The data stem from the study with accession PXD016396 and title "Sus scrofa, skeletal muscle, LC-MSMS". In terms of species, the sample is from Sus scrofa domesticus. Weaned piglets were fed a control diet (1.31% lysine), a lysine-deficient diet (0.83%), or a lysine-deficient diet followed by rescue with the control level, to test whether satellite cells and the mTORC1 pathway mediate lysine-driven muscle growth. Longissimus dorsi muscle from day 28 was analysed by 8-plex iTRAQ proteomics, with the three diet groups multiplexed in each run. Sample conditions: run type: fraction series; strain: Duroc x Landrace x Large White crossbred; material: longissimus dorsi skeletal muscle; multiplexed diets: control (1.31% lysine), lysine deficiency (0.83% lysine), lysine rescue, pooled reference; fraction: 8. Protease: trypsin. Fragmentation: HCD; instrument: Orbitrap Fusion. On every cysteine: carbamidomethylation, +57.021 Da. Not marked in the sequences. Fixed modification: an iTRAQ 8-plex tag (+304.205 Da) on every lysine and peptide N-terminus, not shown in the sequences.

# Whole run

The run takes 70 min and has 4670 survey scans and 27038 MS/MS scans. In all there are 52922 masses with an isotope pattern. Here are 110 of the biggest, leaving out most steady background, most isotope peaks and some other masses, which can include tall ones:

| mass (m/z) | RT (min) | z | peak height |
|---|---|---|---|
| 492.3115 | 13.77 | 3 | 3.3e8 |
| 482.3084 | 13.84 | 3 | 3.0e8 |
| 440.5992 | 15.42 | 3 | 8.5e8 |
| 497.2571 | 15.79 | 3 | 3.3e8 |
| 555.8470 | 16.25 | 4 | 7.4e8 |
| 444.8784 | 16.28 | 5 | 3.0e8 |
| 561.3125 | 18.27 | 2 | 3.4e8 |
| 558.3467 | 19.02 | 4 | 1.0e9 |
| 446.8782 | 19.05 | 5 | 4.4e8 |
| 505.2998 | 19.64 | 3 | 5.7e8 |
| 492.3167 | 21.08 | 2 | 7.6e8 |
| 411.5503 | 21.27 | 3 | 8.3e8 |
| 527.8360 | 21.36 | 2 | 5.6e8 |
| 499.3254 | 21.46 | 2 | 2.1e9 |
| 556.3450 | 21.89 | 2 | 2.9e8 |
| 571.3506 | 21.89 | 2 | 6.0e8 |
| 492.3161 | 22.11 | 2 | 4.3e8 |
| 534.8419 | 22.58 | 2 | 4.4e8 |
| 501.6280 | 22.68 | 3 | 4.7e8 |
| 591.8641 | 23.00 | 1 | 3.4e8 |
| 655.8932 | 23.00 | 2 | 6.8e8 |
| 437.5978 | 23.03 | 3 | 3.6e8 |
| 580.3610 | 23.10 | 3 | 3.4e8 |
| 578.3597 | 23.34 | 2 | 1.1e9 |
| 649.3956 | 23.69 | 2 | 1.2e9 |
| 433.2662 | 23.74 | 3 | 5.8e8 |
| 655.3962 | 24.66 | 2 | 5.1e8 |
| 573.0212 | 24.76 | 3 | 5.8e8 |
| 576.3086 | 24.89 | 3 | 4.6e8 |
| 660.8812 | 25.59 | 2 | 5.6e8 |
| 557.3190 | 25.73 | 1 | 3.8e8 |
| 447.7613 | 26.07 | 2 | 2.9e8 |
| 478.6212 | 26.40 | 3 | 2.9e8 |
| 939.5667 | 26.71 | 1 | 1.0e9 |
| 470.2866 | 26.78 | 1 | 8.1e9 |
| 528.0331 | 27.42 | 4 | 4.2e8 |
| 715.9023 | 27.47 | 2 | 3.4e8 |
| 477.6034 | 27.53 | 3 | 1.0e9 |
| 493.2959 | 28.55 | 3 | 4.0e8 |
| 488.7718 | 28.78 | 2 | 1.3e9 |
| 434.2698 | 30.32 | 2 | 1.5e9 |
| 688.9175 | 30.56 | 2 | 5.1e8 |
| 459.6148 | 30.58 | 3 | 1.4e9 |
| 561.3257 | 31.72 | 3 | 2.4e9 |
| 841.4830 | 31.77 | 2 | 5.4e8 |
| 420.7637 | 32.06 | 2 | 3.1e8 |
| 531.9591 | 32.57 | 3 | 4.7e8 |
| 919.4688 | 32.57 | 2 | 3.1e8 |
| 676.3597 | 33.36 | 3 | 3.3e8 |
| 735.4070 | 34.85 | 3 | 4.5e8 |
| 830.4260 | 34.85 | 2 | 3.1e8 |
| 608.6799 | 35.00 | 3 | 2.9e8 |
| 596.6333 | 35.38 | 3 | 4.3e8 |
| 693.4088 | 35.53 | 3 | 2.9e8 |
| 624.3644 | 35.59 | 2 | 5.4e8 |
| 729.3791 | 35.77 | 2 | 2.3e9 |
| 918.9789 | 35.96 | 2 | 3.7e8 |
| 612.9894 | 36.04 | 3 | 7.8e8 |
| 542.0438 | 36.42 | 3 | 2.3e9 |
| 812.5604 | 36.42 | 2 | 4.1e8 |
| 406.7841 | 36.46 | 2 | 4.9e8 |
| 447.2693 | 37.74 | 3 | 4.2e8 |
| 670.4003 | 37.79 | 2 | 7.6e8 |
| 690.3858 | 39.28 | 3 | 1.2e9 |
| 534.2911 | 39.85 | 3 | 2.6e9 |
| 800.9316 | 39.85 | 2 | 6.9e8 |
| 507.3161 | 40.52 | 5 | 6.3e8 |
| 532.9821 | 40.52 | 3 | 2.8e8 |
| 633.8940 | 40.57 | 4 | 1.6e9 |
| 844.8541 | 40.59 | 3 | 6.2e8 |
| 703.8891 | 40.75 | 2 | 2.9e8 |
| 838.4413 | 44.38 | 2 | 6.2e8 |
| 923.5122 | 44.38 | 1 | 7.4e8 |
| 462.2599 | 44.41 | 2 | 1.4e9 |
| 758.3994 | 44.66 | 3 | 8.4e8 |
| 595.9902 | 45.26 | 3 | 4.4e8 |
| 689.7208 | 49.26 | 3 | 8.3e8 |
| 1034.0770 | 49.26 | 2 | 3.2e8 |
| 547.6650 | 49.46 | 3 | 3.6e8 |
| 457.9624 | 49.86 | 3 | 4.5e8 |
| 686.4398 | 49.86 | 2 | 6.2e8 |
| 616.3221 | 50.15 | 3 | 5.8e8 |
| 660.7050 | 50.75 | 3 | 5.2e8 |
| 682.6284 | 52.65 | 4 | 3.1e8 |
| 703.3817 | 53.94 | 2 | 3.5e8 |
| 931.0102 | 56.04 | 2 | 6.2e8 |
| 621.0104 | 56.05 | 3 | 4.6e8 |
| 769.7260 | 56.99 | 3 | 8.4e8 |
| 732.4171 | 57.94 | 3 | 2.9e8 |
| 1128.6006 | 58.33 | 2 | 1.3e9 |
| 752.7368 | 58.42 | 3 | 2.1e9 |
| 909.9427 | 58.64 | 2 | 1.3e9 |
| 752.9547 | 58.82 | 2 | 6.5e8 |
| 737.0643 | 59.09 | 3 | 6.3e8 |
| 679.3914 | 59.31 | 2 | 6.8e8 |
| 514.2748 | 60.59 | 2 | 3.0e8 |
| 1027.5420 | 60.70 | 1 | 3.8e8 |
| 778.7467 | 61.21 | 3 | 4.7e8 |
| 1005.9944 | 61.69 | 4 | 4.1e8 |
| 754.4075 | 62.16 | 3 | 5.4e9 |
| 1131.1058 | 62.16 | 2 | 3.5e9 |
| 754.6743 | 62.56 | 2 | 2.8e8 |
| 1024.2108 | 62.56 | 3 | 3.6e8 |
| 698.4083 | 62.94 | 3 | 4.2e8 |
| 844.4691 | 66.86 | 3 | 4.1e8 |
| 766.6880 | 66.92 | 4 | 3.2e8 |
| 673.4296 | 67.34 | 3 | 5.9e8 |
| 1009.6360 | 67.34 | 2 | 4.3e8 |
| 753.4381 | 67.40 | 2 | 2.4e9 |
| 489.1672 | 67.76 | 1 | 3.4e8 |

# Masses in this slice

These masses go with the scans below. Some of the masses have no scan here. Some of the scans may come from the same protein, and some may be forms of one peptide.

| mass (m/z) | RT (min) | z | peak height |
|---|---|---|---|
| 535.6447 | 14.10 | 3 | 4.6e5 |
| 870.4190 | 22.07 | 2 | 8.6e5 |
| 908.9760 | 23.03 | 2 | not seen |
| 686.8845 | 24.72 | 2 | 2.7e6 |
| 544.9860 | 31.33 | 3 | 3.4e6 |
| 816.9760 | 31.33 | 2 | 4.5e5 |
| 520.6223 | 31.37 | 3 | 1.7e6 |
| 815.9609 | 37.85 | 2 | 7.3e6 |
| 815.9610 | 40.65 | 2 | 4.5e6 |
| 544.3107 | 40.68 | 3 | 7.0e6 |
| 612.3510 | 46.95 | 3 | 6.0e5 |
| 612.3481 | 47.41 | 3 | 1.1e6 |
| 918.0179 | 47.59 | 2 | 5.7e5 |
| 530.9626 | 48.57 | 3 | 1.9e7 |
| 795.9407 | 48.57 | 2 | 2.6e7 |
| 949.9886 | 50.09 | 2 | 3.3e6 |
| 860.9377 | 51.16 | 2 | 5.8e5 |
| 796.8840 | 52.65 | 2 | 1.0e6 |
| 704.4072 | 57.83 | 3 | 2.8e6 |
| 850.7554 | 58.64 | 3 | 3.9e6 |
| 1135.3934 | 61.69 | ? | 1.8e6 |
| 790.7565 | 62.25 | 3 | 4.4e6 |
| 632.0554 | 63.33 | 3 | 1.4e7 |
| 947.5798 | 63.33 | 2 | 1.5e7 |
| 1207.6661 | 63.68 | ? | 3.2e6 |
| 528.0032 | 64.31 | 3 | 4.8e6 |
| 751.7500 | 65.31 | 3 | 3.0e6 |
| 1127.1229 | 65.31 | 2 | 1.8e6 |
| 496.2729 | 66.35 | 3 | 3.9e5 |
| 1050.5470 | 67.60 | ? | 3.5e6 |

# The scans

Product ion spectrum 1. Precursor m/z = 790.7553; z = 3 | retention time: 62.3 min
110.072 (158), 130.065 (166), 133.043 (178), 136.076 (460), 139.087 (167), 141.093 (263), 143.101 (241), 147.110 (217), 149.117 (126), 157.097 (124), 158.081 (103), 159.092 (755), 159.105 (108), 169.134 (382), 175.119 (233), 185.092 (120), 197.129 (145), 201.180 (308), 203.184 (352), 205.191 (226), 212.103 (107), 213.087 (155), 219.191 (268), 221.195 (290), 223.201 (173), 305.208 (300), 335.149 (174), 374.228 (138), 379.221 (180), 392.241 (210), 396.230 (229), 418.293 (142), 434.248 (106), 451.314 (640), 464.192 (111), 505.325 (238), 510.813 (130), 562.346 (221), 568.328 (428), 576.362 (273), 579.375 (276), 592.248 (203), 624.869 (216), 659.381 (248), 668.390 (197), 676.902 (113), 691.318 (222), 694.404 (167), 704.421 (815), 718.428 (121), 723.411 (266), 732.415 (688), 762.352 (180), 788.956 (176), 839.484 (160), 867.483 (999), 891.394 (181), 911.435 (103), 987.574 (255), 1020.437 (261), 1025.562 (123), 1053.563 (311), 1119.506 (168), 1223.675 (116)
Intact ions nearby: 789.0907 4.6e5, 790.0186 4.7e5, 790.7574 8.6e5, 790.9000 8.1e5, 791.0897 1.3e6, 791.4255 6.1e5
Peak labels:
y1 +K 451.314
y2 +Q 579.375
y3 +D 694.404
y4^2 +P 396.230
y6 +PV 987.574
b1 +S 392.241
b2 +I 505.325
b3 +A 576.362
b4 +Q 704.421
b5 +Y 867.483
b6 +W 1053.563
b8 +LG 1223.675
y2-NH3 562.346
a5 839.484
a6 1025.562
immonium C(cam) 133.043
immonium Y 136.076
immonium W 159.092
Best candidate: SIAQYWLGCPVPDQK, 99%

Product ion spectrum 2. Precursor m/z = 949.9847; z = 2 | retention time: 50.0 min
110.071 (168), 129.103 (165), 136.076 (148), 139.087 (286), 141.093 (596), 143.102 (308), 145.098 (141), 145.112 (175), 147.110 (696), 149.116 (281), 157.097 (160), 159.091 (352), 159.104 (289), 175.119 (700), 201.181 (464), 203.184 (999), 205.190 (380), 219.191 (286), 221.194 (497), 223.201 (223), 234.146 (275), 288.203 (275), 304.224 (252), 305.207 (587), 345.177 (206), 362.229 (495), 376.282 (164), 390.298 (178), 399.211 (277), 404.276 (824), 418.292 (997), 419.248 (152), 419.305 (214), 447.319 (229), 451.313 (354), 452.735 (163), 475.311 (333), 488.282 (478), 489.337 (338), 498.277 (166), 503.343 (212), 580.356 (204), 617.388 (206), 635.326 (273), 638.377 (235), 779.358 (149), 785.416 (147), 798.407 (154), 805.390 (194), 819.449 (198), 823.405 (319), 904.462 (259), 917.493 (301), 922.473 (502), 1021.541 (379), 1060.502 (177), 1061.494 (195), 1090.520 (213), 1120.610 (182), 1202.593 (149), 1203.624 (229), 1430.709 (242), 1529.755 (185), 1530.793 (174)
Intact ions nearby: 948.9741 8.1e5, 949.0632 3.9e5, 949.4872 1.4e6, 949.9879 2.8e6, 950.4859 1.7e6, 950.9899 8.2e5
Peak labels:
y1 +K 451.313
y2 +E 580.356
b1 +G 362.229
b2 +L 475.311
b3 +Y 638.377
b4 +C 798.407
b6 +YE 1090.520
b7 +L 1203.624
a2 447.319
immonium Y 136.076
Best candidate: GLYCYELDEK picked at isotope +1, 85%

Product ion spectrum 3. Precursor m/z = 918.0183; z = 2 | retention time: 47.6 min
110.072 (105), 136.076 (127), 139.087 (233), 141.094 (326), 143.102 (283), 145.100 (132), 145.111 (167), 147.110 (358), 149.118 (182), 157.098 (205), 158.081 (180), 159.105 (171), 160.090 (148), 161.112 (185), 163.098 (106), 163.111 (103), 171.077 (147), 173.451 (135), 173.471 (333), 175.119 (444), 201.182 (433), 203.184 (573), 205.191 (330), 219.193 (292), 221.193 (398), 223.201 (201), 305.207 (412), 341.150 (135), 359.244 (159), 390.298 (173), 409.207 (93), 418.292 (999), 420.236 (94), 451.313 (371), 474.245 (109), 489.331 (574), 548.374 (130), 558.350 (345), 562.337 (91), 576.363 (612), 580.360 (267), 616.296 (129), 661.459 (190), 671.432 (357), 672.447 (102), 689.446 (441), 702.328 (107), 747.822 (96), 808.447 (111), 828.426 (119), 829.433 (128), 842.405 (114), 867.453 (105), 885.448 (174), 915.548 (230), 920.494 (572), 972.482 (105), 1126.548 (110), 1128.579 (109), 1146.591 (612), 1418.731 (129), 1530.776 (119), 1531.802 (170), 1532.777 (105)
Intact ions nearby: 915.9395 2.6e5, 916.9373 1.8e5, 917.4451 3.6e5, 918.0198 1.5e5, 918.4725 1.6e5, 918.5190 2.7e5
Peak labels:
y1 +K 451.313
y2 +E 580.360
y5 +PQD 920.494
y7 +PE 1146.591
b1 +L 418.292
b2 +A 489.331
b3 +S 576.363
b4 +L 689.446
b6 +PE 915.548
y2-H2O 562.337
y7-H2O 1128.579
b3-H2O 558.350
b4-H2O 671.432
a1 390.298
a3 548.374
Best candidate: LASLPEPQDEK, 99%

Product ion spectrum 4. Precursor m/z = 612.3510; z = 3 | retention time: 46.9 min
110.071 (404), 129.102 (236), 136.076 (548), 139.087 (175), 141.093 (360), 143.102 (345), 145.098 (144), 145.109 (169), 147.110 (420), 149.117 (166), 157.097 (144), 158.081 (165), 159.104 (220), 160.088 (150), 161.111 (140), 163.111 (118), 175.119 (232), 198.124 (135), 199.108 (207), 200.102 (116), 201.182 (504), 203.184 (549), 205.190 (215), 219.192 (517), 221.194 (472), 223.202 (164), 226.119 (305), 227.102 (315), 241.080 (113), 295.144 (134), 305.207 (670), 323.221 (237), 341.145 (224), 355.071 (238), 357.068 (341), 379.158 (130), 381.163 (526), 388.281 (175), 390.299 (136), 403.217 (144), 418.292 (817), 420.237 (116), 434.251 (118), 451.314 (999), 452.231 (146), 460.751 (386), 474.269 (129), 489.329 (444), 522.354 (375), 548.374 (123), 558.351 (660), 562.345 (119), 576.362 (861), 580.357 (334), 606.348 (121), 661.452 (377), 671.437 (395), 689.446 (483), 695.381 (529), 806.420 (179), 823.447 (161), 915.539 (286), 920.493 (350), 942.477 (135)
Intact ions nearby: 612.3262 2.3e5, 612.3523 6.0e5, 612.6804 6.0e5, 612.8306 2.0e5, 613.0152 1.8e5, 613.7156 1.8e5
The same neutral mass as scan 3, in a different charge state. The peaks in common include scan 3's b1, b2, b3, b4, b6, y1, y2 and y5.
Peak labels:
y1 +K 451.314
y2 +E 580.357
y3 +D 695.381
y4 +Q 823.447
y5 +P 920.493
y5^2 460.751
b1 +L 418.292
b2 +A 489.329
b3 +S 576.362
b4 +L 689.446
b6 +PE 915.539
y2-H2O 562.345
y4-NH3 806.420
y4-H2O^2 403.217
y5-NH3^2 452.231
b3-H2O 558.351
b4-H2O 671.437
a1 390.299
a3 548.374
a4 661.452
prec-H2O^3 606.348
internal PQD 341.145
Best candidate: LASLPEPQDEK, 99%

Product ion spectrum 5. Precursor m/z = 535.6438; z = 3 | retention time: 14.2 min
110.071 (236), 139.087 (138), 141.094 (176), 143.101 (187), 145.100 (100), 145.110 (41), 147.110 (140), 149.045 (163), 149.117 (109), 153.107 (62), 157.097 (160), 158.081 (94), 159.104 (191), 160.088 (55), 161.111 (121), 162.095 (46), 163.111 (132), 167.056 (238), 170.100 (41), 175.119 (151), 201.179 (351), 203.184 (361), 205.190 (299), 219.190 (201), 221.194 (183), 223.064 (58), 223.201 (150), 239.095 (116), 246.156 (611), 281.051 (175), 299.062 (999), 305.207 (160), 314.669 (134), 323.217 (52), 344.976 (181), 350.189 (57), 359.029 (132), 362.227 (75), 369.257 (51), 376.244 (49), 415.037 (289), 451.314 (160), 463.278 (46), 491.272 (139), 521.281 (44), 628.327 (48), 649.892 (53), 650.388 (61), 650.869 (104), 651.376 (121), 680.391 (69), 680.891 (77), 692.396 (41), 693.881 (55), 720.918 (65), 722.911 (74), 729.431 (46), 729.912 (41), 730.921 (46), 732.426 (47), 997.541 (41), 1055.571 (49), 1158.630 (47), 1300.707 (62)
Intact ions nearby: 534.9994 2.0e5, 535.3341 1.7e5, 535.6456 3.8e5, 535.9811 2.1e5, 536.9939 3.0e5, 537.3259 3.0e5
Peak labels:
y1 +R 175.119
y2 +A 246.156
b1 +G 362.227
b2 +E 491.272
b3 +H 628.327
b3^2 314.669
b4^2 +A 350.189
b7^2 +LKD 680.391
a2 463.278
immonium H 110.071
b7^2 13C 680.891
Best candidate: GEHALKDAR, 99%

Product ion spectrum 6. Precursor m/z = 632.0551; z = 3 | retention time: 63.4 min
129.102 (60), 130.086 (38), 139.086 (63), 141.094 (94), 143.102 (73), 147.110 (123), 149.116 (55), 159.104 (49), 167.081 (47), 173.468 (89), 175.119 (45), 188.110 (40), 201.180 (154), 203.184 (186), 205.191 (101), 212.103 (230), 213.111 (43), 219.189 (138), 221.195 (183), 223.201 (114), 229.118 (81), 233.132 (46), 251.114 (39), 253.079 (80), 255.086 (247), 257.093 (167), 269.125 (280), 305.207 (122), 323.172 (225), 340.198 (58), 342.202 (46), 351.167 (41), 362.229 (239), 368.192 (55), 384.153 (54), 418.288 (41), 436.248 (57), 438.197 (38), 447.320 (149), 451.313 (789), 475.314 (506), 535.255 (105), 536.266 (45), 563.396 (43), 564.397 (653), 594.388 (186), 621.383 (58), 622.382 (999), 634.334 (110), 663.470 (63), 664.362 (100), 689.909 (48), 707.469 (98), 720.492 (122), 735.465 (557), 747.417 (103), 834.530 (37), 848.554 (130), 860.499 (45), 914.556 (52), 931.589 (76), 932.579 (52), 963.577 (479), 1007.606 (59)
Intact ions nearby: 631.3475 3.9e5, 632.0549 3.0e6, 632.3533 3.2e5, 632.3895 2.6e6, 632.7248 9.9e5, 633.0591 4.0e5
Peak labels:
y1 +K 451.313
y2 +I 564.397
y3 +V 663.470
y4 +G 720.492
y5 +N 834.530
y6 +P 931.589
b1 +G 362.229
b2 +L 475.314
b3 +F 622.382
b4 +I 735.465
b5 +I 848.554
b6 +D 963.577
y6-NH3 914.556
a2 447.320
a3 594.388
a4 707.469
internal PN 212.103
internal ID 229.118
internal PNG 269.125
internal IID 342.202
internal PNGV 368.192
Best candidate: GLFIIDPNGVIK, 99%

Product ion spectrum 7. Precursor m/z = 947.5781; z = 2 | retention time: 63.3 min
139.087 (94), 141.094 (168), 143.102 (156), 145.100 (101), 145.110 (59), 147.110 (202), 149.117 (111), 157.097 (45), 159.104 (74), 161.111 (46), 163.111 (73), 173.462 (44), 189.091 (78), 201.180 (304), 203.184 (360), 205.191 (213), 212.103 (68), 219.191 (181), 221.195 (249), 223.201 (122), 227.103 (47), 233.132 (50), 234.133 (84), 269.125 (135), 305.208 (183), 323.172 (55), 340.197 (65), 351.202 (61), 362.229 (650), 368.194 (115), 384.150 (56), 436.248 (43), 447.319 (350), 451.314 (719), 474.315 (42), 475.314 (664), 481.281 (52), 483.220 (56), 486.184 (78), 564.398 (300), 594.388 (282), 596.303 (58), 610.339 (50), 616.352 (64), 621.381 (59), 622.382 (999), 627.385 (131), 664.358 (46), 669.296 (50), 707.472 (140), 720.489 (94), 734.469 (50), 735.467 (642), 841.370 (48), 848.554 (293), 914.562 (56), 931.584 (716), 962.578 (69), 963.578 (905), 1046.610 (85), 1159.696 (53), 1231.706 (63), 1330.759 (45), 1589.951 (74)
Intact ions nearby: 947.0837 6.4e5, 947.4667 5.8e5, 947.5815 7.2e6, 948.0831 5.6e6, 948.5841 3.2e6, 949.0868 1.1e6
The same neutral mass as scan 6, in a different charge state and at about the same time. The peaks in common include that scan's b3, b4, b5, b6, y1, y2, y4 and y6.
Peak labels:
y1 +K 451.314
y2 +I 564.398
y4 +GV 720.489
y6 +PN 931.584
y7 +D 1046.610
y8 +I 1159.696
b1 +G 362.229
b2 +L 475.314
b3 +F 622.382
b4 +I 735.467
b5 +I 848.554
b6 +D 963.578
b9 +PNG 1231.706
b10 +V 1330.759
y6-NH3 914.562
a2 447.319
a3 594.388
a4 707.472
internal GV 157.097
internal PN 212.103
internal PNG 269.125
internal PNGV 368.194
internal DPNG 384.150
Best candidate: GLFIIDPNGVIK, 99%

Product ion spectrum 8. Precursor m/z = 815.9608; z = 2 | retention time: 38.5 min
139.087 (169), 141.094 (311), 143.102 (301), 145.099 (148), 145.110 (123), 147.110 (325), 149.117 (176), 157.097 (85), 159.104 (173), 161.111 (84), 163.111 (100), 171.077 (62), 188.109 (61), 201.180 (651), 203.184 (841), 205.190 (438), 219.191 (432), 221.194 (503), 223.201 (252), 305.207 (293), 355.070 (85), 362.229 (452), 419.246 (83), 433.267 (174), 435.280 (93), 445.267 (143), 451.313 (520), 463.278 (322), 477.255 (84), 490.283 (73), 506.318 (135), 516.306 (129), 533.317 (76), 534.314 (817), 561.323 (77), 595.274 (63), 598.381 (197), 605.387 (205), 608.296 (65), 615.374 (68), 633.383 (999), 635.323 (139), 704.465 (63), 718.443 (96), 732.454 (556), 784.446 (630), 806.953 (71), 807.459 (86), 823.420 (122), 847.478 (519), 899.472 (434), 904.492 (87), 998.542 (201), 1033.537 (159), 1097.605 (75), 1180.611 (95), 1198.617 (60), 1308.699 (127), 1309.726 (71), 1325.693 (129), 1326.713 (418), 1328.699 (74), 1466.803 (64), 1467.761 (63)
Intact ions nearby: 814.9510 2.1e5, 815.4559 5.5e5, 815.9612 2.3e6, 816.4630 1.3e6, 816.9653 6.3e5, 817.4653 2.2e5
Peak labels:
y1 +K 451.313
y2 +F 598.381
y4 +GE 784.446
y5 +N(+0.98) 899.472
y6 +V 998.542
y7 +V 1097.605
b1 +G 362.229
b2 +T 463.278
b3 +A 534.314
b4 +V 633.383
b5 +V 732.454
b6 +N(+0.98) 847.478
b7 +G 904.492
b8 +E 1033.537
b9 +F 1180.611
b2-H2O 445.267
b3-H2O 516.306
b4-H2O 615.374
a2 435.280
a3 506.318
a4 605.387
prec-H2O^2 806.953
prec-NH3^2 807.459
cleaved tag 305.207
Best candidate: GTAVVN(+0.98)GEFK, 99%

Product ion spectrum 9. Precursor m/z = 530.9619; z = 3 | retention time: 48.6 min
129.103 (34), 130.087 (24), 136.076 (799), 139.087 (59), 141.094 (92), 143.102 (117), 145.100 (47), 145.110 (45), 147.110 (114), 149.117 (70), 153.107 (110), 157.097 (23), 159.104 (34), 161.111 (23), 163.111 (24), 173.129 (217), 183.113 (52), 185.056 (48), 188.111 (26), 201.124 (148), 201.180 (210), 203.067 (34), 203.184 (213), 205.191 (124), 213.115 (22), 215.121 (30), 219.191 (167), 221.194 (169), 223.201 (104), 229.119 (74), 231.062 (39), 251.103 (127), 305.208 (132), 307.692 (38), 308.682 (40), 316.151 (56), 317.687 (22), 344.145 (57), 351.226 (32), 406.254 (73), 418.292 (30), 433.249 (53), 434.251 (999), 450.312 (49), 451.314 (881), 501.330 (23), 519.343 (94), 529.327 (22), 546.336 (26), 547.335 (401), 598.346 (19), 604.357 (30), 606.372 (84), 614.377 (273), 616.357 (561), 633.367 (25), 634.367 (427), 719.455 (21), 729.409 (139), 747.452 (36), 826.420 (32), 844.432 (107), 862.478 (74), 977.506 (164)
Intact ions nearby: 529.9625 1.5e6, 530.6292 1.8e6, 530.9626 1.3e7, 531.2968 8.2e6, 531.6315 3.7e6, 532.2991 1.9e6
Peak labels:
y1 +K 451.314
y2 +Y 614.377
y2^2 307.692
y3 +D 729.409
y4 +D 844.432
b1 +E 434.251
b2 +L 547.335
b3 +S 634.367
b4 +L 747.452
b5 +D 862.478
b6 +D 977.506
y4-H2O 826.420
b2-H2O 529.327
b3-H2O 616.357
a1 406.254
a2 519.343
a3 606.372
a4 719.455
internal LS-CO 173.129
internal LS-H2O 183.113
internal LS 201.124
internal DD-CO 203.067
internal LD 229.119
internal DD 231.062
internal SLD 316.151
internal LDD 344.145
immonium Y 136.076
Best candidate: ELSLDDYK, 99%

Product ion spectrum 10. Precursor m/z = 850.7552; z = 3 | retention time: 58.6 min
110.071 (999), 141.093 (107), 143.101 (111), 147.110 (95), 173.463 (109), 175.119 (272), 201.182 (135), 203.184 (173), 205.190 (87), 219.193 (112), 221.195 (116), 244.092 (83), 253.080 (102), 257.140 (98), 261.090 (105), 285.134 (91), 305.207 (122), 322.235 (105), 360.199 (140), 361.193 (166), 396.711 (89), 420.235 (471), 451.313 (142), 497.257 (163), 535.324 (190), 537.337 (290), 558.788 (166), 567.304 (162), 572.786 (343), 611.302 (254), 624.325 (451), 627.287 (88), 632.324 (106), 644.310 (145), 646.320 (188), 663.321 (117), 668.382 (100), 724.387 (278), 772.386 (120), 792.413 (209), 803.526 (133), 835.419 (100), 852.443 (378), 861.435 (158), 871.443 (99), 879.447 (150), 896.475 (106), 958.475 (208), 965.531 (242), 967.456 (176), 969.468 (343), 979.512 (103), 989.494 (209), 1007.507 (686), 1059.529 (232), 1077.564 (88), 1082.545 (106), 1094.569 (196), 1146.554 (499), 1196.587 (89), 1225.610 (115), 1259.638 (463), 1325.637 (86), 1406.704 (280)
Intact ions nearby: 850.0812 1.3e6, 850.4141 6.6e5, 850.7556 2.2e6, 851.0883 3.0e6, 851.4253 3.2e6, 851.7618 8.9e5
Peak labels:
y1 +R 175.119
y5 644.310
y6 +Q 772.386
y7 +V 871.443
y8 +S 958.475
y9 +T 1059.529
y10 +S 1146.554
y11 +L 1259.638
y12 +F 1406.704
b1 +D 420.235
b2 +F 567.304
b3 +G 624.325
b5 +PA 792.413
b6 +S 879.447
b7 +Q 1007.507
b8^2 +H 572.786
b9^2 +F 646.320
y5-NH3 627.287
b6-H2O 861.435
b7-H2O 989.494
a7 979.512
internal HF-CO 257.140
internal HF 285.134
immonium H 110.071
Best candidate: DFGPASQHFLSTSVQGPWER, 99%

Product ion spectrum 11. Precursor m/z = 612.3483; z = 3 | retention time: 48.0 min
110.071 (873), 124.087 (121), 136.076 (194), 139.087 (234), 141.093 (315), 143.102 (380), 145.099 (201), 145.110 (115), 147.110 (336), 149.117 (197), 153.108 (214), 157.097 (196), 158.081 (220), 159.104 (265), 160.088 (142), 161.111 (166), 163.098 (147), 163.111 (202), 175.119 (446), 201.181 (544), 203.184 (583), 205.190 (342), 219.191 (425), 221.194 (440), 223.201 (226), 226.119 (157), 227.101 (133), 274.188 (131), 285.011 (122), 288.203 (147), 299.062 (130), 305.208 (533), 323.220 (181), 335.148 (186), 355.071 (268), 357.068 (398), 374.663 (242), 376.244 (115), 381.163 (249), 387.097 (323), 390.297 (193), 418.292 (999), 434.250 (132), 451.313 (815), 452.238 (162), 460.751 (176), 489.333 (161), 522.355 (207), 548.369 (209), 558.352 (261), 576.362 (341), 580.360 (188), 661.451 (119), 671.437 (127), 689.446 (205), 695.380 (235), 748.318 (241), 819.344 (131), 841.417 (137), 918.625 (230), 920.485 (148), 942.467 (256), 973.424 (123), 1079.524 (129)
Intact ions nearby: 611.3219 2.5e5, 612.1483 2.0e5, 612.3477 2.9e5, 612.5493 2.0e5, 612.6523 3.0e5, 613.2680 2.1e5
Same neutral mass as scan 3, in a different charge state and at about the same time. The peaks in common include scan 3's b1, b2, b3, b4, y1, y2 and y5.
Peak labels:
y1 +K 451.313
y2 +E 580.360
y3 +D 695.380
y5 +PQ 920.485
y5^2 460.751
b1 +L 418.292
b2 +A 489.333
b3 +S 576.362
b4 +L 689.446
y5-NH3^2 452.238
b3-H2O 558.352
b4-H2O 671.437
a1 390.297
a3 548.369
a4 661.451
Best candidate: LASLPEPQDEK, 99%

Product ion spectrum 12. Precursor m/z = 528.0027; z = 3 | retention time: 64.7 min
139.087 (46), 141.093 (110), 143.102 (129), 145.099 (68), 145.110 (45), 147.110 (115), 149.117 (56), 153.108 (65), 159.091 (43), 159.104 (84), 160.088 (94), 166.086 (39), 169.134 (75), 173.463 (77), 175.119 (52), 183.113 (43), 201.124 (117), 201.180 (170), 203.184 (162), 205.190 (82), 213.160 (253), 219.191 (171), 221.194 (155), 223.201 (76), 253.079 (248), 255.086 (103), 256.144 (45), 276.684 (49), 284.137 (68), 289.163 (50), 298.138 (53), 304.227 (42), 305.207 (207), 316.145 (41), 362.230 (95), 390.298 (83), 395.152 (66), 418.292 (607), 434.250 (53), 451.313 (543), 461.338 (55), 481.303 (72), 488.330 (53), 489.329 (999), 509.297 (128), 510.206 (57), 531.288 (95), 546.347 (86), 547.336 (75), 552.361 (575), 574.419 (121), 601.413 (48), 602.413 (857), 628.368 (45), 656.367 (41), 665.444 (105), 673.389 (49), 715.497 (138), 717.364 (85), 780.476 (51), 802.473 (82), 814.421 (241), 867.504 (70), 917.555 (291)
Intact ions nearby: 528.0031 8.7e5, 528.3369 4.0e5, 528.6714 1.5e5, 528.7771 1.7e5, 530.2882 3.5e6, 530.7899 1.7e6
Peak labels:
y1 +K 451.313
y2 +T 552.361
y2^2 276.684
y3 +L 665.444
y4 +D 780.476
y5 +S 867.504
y5^2 434.250
y7^2 +LL 547.336
b1 +I 418.292
b2 +A 489.329
b3 +L 602.413
b4 +L 715.497
b6 +SD 917.555
a1 390.298
a2 461.338
a3 574.419
internal LS-H2O 183.113
internal LS 201.124
internal LSD-H2O 298.138
internal LSD 316.145
cleaved tag 305.207
Best candidate: IALLSDLTK, 99%

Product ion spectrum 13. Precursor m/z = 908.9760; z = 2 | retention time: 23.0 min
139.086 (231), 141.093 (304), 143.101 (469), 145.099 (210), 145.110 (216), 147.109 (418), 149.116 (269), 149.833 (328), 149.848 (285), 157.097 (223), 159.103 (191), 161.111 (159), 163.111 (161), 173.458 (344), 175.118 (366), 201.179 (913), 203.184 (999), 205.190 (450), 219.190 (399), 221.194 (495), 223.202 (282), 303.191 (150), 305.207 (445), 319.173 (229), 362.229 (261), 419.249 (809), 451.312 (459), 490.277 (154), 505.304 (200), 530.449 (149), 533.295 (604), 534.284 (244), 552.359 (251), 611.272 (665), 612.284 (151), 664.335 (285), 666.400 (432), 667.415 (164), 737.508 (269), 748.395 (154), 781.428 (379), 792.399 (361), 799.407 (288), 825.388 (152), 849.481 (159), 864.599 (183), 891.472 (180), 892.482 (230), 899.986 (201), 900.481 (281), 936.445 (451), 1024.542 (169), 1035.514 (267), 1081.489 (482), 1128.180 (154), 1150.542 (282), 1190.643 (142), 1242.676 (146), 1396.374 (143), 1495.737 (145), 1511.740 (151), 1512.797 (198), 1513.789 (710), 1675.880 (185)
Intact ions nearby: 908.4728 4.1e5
Peak labels:
y1 +K 451.312
y2 +T 552.359
y3 +N 666.400
y4 +N(+0.98) 781.428
y7 +SGV 1024.542
b1 +N 419.249
b2 +N 533.295
b3 +M 664.335
b4 +Q 792.399
b6 +SG 936.445
b7 +V 1035.514
b8 +N(+0.98) 1150.542
a2 505.304
Best candidate: NNMQSGVN(+0.98)NTK picked at isotope +1, 90%

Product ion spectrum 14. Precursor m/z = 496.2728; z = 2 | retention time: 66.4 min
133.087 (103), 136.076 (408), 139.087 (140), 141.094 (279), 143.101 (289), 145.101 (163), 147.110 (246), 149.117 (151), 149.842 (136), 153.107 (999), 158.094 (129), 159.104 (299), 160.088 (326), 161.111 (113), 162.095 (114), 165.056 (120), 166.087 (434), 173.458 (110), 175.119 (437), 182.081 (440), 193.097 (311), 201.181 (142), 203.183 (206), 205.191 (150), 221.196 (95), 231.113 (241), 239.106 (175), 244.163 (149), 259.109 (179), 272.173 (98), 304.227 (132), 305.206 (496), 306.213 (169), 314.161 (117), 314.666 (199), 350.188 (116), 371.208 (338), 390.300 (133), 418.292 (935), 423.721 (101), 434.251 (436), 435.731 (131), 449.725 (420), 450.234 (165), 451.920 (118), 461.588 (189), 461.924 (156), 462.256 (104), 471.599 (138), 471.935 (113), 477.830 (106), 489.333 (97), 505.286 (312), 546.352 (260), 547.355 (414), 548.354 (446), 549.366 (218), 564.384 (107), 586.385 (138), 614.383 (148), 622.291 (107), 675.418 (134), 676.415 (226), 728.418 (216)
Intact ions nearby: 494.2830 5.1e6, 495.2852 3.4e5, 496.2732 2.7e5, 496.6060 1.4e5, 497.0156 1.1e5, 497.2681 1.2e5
Peak labels: -
Best candidate: no peptide assigned

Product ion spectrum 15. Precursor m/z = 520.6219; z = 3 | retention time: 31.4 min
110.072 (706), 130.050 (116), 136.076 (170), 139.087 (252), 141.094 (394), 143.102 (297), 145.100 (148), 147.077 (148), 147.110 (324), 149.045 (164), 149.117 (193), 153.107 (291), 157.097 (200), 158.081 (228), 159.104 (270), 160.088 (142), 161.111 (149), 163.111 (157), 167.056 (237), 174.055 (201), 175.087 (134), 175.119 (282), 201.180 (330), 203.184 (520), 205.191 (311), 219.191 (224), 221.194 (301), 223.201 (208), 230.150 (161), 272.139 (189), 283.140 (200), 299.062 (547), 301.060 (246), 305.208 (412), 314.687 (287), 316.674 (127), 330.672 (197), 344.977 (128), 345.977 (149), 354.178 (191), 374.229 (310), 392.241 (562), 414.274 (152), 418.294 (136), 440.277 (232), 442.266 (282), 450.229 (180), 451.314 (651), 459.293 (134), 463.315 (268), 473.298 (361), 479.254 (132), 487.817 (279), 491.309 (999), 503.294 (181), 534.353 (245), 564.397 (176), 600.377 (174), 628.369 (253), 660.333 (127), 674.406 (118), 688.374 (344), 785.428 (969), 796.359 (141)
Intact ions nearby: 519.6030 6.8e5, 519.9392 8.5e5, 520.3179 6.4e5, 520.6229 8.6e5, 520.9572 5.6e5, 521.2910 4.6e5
Peak labels:
y1 +R 175.119
y5 503.294
y7 +GQ 688.374
y8 +P 785.428
b1 +S 392.241
b2 +V 491.309
b3 +H 628.369
b3^2 314.687
b2-H2O 473.298
a2 463.315
a3 600.377
internal PGQ 283.140
internal PGQA 354.178
immonium H 110.072
Best candidate: SVHFPGQAVGTR, 99%

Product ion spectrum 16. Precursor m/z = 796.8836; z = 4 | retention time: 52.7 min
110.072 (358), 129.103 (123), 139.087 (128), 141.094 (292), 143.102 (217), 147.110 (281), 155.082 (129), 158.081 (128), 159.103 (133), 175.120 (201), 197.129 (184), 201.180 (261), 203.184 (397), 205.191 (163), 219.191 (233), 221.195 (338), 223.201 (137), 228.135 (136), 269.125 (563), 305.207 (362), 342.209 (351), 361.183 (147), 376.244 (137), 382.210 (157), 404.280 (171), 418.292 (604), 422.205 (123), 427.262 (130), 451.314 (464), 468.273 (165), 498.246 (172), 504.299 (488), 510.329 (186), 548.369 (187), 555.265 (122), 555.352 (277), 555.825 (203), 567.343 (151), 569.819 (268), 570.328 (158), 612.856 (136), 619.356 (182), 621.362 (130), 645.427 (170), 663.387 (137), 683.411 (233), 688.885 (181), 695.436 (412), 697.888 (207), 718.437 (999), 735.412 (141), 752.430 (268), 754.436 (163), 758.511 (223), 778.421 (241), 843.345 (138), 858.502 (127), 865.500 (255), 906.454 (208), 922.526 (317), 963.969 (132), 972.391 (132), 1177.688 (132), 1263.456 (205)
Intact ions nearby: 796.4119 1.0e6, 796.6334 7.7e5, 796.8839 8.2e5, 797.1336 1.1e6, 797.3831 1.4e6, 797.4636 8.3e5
Peak labels:
y1 +R 175.120
y3 +GE 361.183
y4 +H 498.246
y5 +G 555.265
y7 +CQ 843.345
y8 +E 972.391
y10 +CM 1263.456
b1 +I 418.292
b2 +H 555.352
b3 +Q 683.411
b3^2 342.209
b5^2 +IG 427.262
b7^2 +PG 504.299
b8^2 +M 569.819
b9^2 +V 619.356
y5-H2O^2 269.125
immonium H 110.072
Best candidate: IHQIGPGMVQQIQSVCMECQGHGER picked at isotope +1, 95%

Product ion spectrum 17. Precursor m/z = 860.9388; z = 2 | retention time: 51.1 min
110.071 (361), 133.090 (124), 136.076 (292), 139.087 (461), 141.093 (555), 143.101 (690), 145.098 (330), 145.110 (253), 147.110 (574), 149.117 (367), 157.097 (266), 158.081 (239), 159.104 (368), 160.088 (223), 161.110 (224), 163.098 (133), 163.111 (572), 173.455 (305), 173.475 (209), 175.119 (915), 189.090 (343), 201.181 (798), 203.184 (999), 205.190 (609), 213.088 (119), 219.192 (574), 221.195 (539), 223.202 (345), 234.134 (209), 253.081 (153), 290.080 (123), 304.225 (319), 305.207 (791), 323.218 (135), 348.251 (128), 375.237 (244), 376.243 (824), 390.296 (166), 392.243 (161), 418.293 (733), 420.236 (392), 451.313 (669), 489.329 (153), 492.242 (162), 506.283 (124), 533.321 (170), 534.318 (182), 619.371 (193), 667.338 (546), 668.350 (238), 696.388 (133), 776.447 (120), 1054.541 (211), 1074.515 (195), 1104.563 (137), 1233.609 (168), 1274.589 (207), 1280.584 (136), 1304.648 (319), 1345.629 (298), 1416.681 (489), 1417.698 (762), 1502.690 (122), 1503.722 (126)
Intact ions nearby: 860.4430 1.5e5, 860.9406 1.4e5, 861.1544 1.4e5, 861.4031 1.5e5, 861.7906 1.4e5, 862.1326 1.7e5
Peak labels:
y1 +R 175.119
y3 +TV 375.237
y5 +YE 667.338
y10 1274.589
y11 +A 1345.629
b1 +A 376.243
b3 +AS 534.318
b5 +LE 776.447
b7 +YD 1054.541
a1 348.251
immonium Y 136.076
Best candidate: AASLEYDYETVR, 99%

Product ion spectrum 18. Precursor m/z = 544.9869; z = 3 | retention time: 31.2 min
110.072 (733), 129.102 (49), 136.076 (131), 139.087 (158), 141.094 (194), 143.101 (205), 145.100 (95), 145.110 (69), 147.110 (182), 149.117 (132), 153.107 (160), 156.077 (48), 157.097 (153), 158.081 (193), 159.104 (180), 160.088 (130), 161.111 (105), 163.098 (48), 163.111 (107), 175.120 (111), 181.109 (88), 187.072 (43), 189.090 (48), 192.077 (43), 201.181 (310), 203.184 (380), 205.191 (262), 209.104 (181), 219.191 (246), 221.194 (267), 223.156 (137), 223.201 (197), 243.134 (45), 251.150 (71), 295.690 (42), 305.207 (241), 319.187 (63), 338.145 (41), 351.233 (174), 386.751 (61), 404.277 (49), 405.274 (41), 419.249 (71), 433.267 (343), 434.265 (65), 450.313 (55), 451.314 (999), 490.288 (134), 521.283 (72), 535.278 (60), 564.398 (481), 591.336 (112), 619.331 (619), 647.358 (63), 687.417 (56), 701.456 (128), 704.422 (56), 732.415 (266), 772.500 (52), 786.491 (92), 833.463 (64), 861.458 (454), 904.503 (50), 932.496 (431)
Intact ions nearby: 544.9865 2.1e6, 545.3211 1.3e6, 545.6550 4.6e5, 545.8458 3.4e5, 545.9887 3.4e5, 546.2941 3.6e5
Peak labels:
y1 +K 451.314
y2 +I 564.398
y3 +H 701.456
y3^2 351.233
y4 +A 772.500
y4^2 386.751
b1 +Q 433.267
b2 +G 490.288
b3 +E 619.331
b4 +I 732.415
b5 +E 861.458
b6 +A 932.496
b7^2 +H 535.278
a1 405.274
a3 591.336
a4 704.422
a5 833.463
a6 904.503
internal AH-CO 181.109
internal GE 187.072
internal AH 209.104
internal HI-CO 223.156
internal EI 243.134
internal HI 251.150
internal EAH 338.145
immonium H 110.072
Best candidate: QGEIEAHIK, 99%

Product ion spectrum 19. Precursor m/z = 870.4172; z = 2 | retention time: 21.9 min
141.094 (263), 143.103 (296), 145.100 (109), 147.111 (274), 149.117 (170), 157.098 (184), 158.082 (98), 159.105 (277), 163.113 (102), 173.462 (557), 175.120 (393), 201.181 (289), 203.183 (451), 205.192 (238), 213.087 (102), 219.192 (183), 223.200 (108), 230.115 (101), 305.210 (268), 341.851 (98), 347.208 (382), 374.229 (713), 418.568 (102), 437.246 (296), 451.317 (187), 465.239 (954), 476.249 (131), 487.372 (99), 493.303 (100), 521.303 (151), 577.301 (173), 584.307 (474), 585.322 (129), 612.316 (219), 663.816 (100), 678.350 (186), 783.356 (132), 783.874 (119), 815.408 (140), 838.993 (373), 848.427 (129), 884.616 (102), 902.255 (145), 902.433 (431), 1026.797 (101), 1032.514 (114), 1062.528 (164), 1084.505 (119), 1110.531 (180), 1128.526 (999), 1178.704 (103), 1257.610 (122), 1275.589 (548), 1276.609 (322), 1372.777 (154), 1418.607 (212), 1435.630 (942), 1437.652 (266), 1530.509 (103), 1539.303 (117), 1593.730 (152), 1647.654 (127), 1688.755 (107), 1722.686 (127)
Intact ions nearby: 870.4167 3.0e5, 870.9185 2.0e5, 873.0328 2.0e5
Peak labels:
y1 +R 175.120
y3 +AT 347.208
y4 +E 476.249
y5 +T 577.301
y6 +T 678.350
y7 +H 815.408
y8 +S 902.433
y10 +PE 1128.526
y11 +F 1275.589
b1 +C 465.239
b2 +F 612.316
b11^2 783.356
y10-H2O 1110.531
y11-H2O 1257.610
a1 437.246
a2 584.307
Best candidate: CFPESHTTEATR, 99%

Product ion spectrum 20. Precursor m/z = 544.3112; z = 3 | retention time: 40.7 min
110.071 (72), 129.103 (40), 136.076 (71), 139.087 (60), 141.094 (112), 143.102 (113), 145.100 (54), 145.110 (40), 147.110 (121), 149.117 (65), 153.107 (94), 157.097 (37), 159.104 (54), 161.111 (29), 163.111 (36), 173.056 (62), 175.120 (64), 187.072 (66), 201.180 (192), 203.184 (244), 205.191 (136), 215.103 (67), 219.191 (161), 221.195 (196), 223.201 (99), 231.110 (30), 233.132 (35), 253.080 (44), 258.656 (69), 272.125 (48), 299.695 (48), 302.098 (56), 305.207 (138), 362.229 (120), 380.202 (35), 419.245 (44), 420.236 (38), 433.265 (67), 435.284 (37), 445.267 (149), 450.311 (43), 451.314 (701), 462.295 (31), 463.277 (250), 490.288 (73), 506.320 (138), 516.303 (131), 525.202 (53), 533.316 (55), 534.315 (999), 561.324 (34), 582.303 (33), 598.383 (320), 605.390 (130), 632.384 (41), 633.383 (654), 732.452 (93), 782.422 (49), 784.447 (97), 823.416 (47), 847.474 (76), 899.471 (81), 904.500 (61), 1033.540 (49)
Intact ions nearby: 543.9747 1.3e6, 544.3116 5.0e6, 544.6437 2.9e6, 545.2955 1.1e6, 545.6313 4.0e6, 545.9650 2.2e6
The same neutral mass as scan 8, in a different charge state, but 2 min later. Recurring here: that scan's b5, b6, b7, b8, y1, y2, y4 and y5.
Peak labels:
y1 +K 451.314
y2 +F 598.383
y2^2 299.695
y4 +GE 784.447
y5 +N(+0.98) 899.471
b1 +G 362.229
b2 +T 463.277
b3 +A 534.315
b4 +V 633.383
b5 +V 732.452
b6 +N(+0.98) 847.474
b7 +G 904.500
b8 +E 1033.540
b2-H2O 445.267
b3-H2O 516.303
a2 435.284
a3 506.320
a4 605.390
internal N(+0.98)G 173.056
internal GE 187.072
internal VN(+0.98) 215.103
internal VN(+0.98)G 272.125
internal N(+0.98)GE 302.098
Best candidate: GTAVVN(+0.98)GEFK, 99%

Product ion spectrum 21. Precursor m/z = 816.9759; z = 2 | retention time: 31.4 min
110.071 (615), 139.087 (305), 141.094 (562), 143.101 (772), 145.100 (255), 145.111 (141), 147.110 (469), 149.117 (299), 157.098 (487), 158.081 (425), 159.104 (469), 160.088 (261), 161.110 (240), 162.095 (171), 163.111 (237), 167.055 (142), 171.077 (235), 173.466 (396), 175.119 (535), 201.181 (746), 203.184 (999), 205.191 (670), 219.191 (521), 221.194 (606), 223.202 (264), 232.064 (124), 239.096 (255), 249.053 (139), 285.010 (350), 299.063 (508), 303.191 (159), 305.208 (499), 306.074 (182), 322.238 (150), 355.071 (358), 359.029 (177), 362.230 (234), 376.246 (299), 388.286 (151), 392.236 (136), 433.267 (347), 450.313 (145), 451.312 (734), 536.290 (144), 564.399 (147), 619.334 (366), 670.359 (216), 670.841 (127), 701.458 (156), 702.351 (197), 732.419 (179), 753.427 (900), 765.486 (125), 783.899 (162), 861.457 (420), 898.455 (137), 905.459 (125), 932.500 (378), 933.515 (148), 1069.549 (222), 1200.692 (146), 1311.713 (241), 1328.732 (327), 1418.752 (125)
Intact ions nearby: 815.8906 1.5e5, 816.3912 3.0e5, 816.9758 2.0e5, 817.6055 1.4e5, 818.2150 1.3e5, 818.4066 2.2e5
Same neutral mass as scan 18, at another charge and at about the same time. Shared peaks include scan 18's b1, b3, b4, b5, b6, y1, y2 and y3.
Peak labels:
y1 +K 451.312
y2 +I 564.399
y3 +H 701.458
y8 1200.692
b1 +Q 433.267
b3 +GE 619.334
b4 +I 732.419
b5 +E 861.457
b6 +A 932.500
b7 +H 1069.549
immonium H 110.071
Best candidate: QGEIEAHIK, 99%

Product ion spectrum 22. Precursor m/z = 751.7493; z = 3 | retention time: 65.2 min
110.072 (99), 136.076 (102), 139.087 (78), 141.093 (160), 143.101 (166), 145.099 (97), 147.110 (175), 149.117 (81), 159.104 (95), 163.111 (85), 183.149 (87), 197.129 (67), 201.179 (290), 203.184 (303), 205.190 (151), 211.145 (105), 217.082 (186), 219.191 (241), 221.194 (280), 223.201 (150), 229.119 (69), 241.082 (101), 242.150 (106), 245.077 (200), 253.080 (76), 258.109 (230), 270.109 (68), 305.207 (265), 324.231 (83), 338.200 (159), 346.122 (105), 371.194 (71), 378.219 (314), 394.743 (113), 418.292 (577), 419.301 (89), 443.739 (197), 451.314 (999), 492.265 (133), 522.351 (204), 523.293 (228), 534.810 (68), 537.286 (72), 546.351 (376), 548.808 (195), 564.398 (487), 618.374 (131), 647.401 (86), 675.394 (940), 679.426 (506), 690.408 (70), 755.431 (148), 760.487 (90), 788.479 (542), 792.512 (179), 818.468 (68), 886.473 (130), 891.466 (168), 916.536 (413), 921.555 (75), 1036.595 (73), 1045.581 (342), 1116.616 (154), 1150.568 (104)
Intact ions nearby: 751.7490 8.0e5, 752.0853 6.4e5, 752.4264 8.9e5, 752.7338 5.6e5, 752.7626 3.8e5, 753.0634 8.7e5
Peak labels:
y1 +K 451.314
y2 +L 564.398
y3 +D 679.426
y4 +L 792.512
y5 +E 921.555
y6 +D 1036.595
b1 +L 418.292
b2 +Q 546.351
b3 +E 675.394
b4 +L 788.479
b5 +Q 916.536
b6 +E 1045.581
b7 +A 1116.616
a3 647.401
a4 760.487
internal TD 217.082
internal LD 229.119
internal LQ 242.150
internal DE 245.077
internal QE 258.109
internal TDE 346.122
internal QEL 371.194
Best candidate: LQELQEATDELDLK, 99%

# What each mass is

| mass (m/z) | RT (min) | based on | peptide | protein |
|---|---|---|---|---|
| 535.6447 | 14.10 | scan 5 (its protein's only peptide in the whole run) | GEHALKDAR | KRT2 of Homo sapiens (or a close relative), a contaminant (rests on one peptide) |
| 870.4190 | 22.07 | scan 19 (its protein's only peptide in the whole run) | CFPESHTTEATR | Bleomycin hydrolase (A0A481BM67) (rests on one peptide) |
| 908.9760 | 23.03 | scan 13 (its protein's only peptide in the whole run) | NNMQSGVN(+0.98)NTK picked at isotope +1 | NDUFS4 (rests on one peptide) |
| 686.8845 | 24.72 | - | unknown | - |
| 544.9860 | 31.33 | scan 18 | QGEIEAHIK | DMD |
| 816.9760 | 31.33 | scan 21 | QGEIEAHIK | DMD |
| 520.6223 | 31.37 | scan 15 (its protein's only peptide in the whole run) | SVHFPGQAVGTR | GFPT1 (rests on one peptide) |
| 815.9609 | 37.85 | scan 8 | GTAVVN(+0.98)GEFK | PRDX3 |
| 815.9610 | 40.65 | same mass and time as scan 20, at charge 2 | GTAVVN(+0.98)GEFK | PRDX3 |
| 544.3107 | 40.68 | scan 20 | GTAVVN(+0.98)GEFK | PRDX3 |
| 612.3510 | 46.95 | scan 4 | LASLPEPQDEK | DMD |
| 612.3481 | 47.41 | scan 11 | LASLPEPQDEK | DMD |
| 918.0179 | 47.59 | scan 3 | LASLPEPQDEK | DMD |
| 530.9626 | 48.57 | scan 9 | ELSLDDYK | PRDX3 |
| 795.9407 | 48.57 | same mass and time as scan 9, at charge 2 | ELSLDDYK | PRDX3 |
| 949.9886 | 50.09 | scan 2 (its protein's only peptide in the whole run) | GLYCYELDEK picked at isotope +1 | VTN (rests on one peptide) |
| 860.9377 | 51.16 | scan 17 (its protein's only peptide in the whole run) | AASLEYDYETVR | MBOAT7 (rests on one peptide) |
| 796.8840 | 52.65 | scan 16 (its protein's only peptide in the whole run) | IHQIGPGMVQQIQSVCMECQGHGER picked at isotope +1 | DNAJA1 (rests on one peptide) |
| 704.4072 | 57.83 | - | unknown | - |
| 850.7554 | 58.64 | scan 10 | DFGPASQHFLSTSVQGPWER | DMD |
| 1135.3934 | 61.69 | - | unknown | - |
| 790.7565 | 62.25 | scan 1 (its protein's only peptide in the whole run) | SIAQYWLGCPVPDQK | VTN (rests on one peptide) |
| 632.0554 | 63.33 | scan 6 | GLFIIDPNGVIK | PRDX3 |
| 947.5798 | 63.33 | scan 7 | GLFIIDPNGVIK | PRDX3 |
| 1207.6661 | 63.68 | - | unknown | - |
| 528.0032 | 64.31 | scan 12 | IALLSDLTK | PRDX3 |
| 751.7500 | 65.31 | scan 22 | LQELQEATDELDLK | DMD |
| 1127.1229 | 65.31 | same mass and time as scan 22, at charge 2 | LQELQEATDELDLK | DMD |
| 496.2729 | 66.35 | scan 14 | unknown | - |
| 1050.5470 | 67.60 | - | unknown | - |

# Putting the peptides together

- Scans 1 and 2: 2 peptides of Vitronectin (VTN, P48819). These scans cover residues 154-163 and 445-459 of its 459 residues.
- Scans 3, 4, 10, 11, 18, 21 and 22: 4 peptides of Dystrophin (DMD, Q5GN48). These scans cover residues 1896-1906, 2309-2317, 2925-2938 and 3033-3052 of its 3674 residues.
- Scans 6, 7, 8, 9, 12 and 20: 4 peptides of Thioredoxin-dependent peroxide reductase, mitochondrial (PRDX3, A0A8D1EPU4). These scans cover residues 80-97, 164-172 and 191-202 of its 262 residues.